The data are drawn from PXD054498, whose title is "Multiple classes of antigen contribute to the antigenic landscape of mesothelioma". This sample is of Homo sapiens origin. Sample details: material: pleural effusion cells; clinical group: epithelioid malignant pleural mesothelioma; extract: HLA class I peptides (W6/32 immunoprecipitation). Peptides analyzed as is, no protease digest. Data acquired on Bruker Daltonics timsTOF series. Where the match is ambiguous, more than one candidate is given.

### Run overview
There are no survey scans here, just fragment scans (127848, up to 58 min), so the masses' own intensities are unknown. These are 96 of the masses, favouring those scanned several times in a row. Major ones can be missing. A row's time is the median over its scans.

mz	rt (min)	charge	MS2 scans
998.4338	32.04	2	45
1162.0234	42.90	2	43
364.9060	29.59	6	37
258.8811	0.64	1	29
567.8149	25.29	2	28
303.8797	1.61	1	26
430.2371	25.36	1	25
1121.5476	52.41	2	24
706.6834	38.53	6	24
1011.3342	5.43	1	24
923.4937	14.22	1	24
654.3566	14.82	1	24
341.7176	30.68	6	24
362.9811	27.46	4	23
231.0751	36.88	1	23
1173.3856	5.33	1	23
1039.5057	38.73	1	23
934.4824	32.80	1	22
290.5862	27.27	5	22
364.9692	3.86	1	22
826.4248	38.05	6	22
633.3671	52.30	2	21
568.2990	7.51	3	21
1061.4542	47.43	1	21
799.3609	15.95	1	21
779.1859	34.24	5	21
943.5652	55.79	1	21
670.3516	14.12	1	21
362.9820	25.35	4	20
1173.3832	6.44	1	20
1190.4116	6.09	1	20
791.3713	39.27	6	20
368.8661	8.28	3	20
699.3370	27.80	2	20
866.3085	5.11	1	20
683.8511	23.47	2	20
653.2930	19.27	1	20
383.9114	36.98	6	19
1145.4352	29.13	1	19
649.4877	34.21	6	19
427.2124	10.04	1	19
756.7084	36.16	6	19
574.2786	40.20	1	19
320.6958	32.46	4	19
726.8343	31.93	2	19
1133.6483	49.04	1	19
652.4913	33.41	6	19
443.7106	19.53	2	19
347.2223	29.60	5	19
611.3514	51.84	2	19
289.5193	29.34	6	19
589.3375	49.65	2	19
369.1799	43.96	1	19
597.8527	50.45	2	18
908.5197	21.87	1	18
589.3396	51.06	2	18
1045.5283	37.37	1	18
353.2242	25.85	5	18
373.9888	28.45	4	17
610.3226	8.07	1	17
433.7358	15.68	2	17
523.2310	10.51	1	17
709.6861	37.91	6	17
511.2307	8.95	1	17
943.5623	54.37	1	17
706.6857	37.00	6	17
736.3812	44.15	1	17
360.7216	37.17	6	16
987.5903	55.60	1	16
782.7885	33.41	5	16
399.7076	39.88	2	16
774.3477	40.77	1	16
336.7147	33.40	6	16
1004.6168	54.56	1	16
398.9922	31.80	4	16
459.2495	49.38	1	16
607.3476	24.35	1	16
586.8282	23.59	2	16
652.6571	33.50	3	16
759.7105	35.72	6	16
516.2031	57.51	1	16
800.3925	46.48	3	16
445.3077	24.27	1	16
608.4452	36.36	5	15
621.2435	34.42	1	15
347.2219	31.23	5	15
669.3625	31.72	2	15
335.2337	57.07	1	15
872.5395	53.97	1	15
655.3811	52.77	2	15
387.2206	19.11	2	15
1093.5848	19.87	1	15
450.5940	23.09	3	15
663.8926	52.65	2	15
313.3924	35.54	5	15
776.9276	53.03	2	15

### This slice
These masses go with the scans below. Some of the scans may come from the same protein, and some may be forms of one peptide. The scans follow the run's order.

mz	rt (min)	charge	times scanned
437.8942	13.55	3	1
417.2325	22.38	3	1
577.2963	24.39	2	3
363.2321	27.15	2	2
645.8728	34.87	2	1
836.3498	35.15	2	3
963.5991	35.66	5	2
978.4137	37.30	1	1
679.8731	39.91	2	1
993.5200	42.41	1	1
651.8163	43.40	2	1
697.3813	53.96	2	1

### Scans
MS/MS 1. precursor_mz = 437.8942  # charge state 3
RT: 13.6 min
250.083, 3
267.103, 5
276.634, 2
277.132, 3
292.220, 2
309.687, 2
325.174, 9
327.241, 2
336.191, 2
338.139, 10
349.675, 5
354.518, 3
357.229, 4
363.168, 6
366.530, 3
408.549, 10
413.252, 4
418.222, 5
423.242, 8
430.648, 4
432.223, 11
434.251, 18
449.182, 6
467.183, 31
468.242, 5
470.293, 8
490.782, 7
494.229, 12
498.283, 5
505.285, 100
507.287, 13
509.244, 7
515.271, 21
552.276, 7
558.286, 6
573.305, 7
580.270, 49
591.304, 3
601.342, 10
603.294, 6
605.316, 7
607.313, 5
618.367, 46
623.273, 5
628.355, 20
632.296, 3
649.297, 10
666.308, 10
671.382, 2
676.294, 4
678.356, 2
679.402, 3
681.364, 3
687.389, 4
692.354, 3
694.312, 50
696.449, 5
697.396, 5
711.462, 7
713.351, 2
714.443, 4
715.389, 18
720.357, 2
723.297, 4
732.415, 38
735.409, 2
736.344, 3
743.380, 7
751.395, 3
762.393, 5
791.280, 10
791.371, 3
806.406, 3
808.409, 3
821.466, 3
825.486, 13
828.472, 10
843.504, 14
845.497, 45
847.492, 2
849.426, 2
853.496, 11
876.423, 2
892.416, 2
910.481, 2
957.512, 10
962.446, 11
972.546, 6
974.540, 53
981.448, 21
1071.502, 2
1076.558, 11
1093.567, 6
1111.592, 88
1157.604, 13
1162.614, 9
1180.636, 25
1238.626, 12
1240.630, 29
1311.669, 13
Peak identities:
505.285	y4
1111.592	y9
974.540	y8
694.312	b6
580.270	b5
618.367	y5
845.497	y7
732.415	y6
467.183	b4
1240.630	y10
715.389	y6-NH3
434.251	y3
1311.669	precursor
494.229	internal HELN
432.223	precursor-NH3(3+)
666.308	a6
338.139	b3
828.472	y7-NH3
601.342	y5-NH3
957.512	y8-NH3
1162.614	b10
423.242	y7(2+)
509.244	b9-NH3(2+)
573.305	b10-NH3(2+)
552.276	a5
1093.567	y9-H2O
449.182	b4-H2O
267.103	internal EH
676.294	b6-H2O
309.687	y5(2+)
Top hit: AEHELNLARKM [high]
Protein: NADH dehydrogenase [ubiquinone] 1 alpha subcomplex subunit 5 (NDUFA5, Q16718)

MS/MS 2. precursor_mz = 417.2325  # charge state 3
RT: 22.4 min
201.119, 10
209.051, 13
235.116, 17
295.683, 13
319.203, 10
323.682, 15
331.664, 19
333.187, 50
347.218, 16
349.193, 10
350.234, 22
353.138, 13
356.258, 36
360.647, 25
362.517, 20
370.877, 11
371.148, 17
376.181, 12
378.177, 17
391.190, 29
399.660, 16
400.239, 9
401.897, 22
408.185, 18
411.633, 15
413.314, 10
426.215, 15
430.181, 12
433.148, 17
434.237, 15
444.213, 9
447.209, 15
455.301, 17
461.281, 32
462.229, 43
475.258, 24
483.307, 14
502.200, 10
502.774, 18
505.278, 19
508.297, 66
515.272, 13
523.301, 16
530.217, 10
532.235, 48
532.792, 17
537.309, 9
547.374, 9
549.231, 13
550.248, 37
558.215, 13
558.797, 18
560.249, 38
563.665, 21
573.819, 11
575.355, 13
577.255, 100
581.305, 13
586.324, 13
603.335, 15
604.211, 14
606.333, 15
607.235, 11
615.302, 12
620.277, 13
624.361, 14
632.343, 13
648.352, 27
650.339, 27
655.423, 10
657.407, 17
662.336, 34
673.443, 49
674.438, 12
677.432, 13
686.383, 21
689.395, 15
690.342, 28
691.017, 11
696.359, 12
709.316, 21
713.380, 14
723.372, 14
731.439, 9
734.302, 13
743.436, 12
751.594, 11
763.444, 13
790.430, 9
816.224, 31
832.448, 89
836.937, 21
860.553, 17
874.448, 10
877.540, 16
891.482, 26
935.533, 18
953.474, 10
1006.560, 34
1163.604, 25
Peak identities:
577.255	b5
333.187	y2
673.443	y5
462.229	b4
662.336	a6
461.281	y3
690.342	b6
935.533	y7
523.301	b9(2+)
434.237	a4
674.438	y5 13C
444.213	b4-H2O
Top hit: GEKFDIVKKW [high]
Protein: Arfaptin-2 (ARFIP2, P53365)

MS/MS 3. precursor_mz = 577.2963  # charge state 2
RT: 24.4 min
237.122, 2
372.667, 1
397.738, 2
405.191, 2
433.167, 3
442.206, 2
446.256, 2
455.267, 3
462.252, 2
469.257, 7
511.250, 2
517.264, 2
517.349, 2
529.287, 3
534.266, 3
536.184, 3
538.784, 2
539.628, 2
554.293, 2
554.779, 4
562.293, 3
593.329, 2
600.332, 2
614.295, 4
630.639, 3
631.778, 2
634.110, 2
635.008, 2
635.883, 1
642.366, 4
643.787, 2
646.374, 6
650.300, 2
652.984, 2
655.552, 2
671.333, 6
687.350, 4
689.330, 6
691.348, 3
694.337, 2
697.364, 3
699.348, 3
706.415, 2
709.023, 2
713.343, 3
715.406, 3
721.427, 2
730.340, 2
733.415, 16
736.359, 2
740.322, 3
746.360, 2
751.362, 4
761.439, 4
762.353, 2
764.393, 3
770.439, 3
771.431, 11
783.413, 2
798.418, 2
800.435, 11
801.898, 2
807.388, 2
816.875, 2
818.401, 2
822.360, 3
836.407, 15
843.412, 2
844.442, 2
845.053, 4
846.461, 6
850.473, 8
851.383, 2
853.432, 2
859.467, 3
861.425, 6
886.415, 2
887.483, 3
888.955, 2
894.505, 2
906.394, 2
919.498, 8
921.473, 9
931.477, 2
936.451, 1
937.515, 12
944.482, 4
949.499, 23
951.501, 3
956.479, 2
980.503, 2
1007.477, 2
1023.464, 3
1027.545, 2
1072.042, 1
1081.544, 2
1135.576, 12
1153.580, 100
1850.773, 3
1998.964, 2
Peak identities:
1153.580	precursor
949.499	b8
836.407	b7
937.515	y7
919.498	y7-H2O
850.473	y6
469.257	y7(2+)
689.330	b6
671.333	b6-H2O
433.167	b4
818.401	b7-H2O
517.349	internal KKFL
721.427	y5
593.329	y4
931.477	b8-H2O
Top hit: SESEKKFLW [high]
Protein: Macrophage mannose receptor 1 (MRC1, P22897)

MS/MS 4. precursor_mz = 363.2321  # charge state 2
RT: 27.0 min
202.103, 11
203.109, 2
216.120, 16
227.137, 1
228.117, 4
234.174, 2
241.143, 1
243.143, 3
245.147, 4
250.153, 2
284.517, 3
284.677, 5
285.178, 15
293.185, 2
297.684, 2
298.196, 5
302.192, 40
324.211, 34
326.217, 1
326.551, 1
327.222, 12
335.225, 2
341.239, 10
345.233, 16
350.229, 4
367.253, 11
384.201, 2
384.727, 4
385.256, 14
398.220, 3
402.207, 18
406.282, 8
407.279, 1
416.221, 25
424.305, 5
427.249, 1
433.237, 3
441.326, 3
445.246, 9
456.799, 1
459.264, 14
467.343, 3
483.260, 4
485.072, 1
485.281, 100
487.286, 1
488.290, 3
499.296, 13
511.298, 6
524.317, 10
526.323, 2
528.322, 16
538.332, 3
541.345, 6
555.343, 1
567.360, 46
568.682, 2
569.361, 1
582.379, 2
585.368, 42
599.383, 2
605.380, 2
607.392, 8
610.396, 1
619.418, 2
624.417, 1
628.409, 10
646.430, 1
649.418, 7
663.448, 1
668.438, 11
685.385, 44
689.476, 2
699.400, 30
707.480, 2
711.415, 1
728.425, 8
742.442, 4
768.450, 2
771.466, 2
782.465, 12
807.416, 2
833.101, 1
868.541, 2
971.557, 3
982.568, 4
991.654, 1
Peak identities: no assignments
Top hit: no confident match

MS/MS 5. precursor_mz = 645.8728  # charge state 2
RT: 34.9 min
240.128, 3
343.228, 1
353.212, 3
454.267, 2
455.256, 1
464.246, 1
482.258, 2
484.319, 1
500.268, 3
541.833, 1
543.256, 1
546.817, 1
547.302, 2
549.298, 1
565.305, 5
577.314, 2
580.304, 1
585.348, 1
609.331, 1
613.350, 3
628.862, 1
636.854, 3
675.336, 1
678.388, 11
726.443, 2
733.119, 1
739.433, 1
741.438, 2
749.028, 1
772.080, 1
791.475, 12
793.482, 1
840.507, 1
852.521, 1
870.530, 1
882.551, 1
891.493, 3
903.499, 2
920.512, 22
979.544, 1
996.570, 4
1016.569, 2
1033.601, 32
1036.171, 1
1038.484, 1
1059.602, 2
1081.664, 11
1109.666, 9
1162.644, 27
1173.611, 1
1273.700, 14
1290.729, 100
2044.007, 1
Peak identities:
1290.729	precursor
1033.601	y8
1162.644	y9
920.512	y7
791.475	y6
678.388	y5
1081.664	a9
1109.666	b9
565.305	y4
996.570	b8
500.268	b4
613.350	b5
240.128	b2-H2O
636.854	precursor-H2O(2+)
353.212	b3-H2O
903.499	y7-NH3
726.443	b6
547.302	y4-H2O
482.258	b4-H2O
1016.569	y8-NH3
979.544	b8-NH3
882.551	b7
343.228	a3
546.817	b9-NH3(2+)
Top hit: KEIEILRNLY [high]
Protein: Tyrosine-protein kinase JAK1 (JAK1, P23458)

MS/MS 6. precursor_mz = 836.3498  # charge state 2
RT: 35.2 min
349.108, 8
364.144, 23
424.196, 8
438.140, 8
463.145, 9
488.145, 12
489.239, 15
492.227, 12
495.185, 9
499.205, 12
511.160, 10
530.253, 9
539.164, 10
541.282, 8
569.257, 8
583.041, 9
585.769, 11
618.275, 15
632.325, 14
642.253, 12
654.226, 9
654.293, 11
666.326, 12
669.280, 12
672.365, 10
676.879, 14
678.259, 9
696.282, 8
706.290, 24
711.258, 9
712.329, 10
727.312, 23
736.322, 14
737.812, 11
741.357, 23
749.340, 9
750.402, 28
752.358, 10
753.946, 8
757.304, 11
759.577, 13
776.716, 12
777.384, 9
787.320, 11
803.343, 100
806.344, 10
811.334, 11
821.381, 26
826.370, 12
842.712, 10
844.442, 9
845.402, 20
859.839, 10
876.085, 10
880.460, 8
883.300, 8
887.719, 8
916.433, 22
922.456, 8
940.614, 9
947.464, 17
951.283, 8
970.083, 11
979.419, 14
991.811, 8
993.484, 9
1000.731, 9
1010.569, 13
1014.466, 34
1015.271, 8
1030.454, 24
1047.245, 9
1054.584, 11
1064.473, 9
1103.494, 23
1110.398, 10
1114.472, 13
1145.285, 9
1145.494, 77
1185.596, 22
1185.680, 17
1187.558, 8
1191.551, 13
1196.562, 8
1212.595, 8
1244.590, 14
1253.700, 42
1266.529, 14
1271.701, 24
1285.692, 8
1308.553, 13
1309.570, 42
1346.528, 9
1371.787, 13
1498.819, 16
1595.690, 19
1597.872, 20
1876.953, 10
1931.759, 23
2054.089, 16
Peak identities:
803.343	y6
1145.494	y9
706.290	y5
1030.454	y8
364.144	b3
1103.494	b9
727.312	y11-H2O(2+)
916.433	y7
736.322	y11(2+)
1266.529	b10
1308.553	y10
642.253	b5
569.257	y4
Top hit: AEYYDNLPHYNSW [high]
Protein: Sphingolipid delta(4)-desaturase DES1 (DEGS1, O15121)

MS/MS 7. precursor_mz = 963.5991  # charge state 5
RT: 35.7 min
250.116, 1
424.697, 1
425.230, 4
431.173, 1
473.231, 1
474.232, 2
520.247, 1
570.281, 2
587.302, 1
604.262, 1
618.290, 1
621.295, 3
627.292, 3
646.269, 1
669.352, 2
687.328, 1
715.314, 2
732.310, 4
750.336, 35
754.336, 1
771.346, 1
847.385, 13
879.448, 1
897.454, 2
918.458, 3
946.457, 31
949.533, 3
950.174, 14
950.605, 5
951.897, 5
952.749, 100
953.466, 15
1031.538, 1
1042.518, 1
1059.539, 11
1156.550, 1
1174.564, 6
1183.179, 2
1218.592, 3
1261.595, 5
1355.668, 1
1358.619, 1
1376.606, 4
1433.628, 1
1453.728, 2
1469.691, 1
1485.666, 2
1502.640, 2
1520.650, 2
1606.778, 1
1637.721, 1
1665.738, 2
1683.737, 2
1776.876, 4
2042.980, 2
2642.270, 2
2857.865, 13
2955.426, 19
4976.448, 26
Peak identities: no assignments
Top hit: not identified

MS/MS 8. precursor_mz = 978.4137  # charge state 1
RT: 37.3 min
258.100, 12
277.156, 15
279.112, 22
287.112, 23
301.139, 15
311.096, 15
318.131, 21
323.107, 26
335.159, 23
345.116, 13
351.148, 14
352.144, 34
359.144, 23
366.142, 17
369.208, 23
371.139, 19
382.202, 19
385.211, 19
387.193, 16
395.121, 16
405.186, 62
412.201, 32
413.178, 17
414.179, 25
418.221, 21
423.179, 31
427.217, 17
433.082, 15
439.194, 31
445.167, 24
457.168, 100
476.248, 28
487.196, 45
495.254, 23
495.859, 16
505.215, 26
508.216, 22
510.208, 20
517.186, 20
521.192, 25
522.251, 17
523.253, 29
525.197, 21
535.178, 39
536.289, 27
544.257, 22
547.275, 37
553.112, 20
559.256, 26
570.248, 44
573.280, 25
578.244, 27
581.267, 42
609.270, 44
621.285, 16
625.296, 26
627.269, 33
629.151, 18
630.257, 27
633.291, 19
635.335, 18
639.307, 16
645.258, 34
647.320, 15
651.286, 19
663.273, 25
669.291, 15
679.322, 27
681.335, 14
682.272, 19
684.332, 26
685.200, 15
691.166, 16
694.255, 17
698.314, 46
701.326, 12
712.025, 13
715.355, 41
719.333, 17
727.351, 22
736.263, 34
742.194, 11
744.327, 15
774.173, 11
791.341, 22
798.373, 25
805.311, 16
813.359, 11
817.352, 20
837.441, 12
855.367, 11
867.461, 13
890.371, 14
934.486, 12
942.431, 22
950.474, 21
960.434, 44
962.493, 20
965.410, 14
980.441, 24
Peak identities:
405.186	y4-H2O
698.314	b7
960.434	precursor-H2O
609.270	b6-H2O
352.144	y3
627.269	b6
423.179	y4
510.208	y5
744.327	y7
813.359	b8
Top hit: AYFSSAADF [fairly high]
Protein: Dual specificity protein phosphatase 13A (DUSP13A, Q6B8I1)

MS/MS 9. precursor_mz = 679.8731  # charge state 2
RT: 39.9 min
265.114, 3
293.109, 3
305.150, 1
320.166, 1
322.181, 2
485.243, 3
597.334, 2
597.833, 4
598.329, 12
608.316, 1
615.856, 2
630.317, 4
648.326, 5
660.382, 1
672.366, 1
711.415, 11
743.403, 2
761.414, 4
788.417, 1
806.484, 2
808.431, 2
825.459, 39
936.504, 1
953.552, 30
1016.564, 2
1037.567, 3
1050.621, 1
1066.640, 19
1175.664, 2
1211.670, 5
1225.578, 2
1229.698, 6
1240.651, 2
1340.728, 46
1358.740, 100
Peak identities:
1358.740	precursor
825.459	y6
953.552	y7
1066.640	y8
598.329	y4
711.415	y5
1229.698	y9
648.326	b5
630.317	b5-H2O
761.414	b6
293.109	b2
1037.567	b8
485.243	y3
265.114	a2
322.181	y2
808.431	y6-NH3
1175.664	b9-H2O
743.403	b6-H2O
597.334	b9(2+)
320.166	internal YR
936.504	y7-NH3
Top hit: EYLKNIIYRF [high]
Protein: GRIP and coiled-coil domain-containing protein 1 (GCC1, Q96CN9)

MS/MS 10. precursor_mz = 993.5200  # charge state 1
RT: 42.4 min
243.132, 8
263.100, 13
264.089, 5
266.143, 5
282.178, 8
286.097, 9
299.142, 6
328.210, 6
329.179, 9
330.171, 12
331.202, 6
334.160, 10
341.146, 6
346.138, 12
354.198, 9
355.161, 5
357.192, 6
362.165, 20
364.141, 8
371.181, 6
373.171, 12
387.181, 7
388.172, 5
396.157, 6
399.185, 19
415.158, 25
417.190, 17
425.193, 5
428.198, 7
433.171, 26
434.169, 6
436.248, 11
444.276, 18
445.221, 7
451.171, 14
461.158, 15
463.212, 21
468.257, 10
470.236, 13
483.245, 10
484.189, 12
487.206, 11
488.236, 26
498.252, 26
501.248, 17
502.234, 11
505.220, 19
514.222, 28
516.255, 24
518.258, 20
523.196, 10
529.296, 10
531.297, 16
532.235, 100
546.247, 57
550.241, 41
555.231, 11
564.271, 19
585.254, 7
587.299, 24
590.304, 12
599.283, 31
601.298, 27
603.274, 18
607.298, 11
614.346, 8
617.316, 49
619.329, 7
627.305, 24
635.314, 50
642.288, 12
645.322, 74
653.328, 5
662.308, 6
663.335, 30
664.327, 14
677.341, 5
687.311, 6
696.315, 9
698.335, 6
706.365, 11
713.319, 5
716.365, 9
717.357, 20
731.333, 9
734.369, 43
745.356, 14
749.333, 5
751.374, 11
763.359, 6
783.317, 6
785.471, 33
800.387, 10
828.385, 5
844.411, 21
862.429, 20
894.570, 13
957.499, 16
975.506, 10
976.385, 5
Peak identities:
532.235	b5-H2O
645.322	b6-H2O
734.369	b7
550.241	b5
663.335	b6
463.212	b4
844.411	b8-H2O
862.429	b8
362.165	b3
444.276	y4
417.190	internal DTSI
531.297	y5
451.171	internal FDTS
664.327	b6 13C
346.138	internal FDT-H2O
706.365	a7
975.506	precursor-H2O
334.160	a3
716.365	b7-H2O
364.141	internal FDT
614.346	y6-H2O
445.221	b4-H2O
331.202	y3
Top hit: VFDTSIAQL [high]
Protein: E3 ubiquitin-protein ligase SIAH1 (SIAH1, Q8IUQ4)

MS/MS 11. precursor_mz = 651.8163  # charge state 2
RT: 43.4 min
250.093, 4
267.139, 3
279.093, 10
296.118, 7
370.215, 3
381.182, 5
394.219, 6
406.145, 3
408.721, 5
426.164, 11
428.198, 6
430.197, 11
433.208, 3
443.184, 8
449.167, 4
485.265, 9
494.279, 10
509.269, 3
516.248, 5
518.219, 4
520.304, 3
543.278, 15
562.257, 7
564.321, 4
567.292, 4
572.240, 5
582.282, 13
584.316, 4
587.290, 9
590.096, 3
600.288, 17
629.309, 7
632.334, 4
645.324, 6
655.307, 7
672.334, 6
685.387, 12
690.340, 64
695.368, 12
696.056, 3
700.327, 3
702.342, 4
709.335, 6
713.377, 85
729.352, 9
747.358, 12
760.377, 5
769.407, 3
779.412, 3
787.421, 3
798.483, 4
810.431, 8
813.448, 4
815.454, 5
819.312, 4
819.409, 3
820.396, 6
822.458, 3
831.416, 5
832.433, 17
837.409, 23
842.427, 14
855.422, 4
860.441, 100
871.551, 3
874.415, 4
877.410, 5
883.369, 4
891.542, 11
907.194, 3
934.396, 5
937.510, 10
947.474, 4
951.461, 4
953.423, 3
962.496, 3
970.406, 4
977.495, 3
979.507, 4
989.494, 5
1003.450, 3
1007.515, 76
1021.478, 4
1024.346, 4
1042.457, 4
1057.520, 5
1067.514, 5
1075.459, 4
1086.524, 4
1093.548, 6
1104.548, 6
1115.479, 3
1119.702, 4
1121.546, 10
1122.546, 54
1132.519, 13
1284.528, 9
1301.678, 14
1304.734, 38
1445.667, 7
Peak identities:
860.441	b8
713.377	b7
1007.515	b9
600.288	b6
832.433	a8
842.427	b8-H2O
1132.519	y9
582.282	b6-H2O
685.387	a7
695.368	b7-H2O
426.164	y3-NH3
279.093	y2-NH3
1121.546	b10
485.265	b5
443.184	y3
296.118	y2
1093.548	a10
989.494	b9-H2O
572.240	y4-H2O
979.507	a9
1115.479	y9-NH3
Top hit: GIKGEDLFFNY [high]
Protein: Macrophage mannose receptor 1 (MRC1, P22897)

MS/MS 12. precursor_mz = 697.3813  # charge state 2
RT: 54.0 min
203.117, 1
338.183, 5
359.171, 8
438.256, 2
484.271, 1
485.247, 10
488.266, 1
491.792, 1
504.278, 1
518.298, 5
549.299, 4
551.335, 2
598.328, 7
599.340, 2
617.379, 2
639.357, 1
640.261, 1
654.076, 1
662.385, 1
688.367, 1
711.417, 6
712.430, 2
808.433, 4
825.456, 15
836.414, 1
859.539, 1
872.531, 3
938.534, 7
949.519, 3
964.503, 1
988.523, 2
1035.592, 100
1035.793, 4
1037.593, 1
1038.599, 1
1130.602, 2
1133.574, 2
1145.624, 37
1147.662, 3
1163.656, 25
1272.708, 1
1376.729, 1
Peak identities:
1035.592	y8
1163.656	y9
825.456	y6
485.247	y3
359.171	b3
938.534	y7
598.328	y4
711.417	y5
518.298	y8(2+)
338.183	y2
808.433	y6-NH3
599.340	y4 13C
712.430	y5 13C
688.367	precursor-H2O(2+)
203.117	a2
Top hit: MVQPINLIFRY [high]
Protein: Small nuclear ribonucleoprotein E (SNRPE, P62304)

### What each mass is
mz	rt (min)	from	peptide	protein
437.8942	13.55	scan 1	AEHELNLARKM	NDUFA5
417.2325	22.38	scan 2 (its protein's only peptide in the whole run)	GEKFDIVKKW	ARFIP2 (rests on one peptide)
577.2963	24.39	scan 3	SESEKKFLW	MRC1
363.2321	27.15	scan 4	no label	-
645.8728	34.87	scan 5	KEIEILRNLY	JAK1
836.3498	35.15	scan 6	AEYYDNLPHYNSW	DEGS1
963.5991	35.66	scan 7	no label	-
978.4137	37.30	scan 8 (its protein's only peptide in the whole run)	AYFSSAADF	DUSP13A (rests on one peptide)
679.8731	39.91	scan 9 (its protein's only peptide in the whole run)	EYLKNIIYRF	GCC1 (rests on one peptide)
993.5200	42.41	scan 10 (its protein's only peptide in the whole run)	VFDTSIAQL	SIAH1 (rests on one peptide)
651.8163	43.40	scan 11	GIKGEDLFFNY	MRC1
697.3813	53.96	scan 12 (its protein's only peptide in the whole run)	MVQPINLIFRY	SNRPE (rests on one peptide)

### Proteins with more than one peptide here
- Scans 3 and 11: 2 peptides of Macrophage mannose receptor 1 (MRC1, P22897). These scans cover residues 109-119 and 840-848 of its 1456 residues.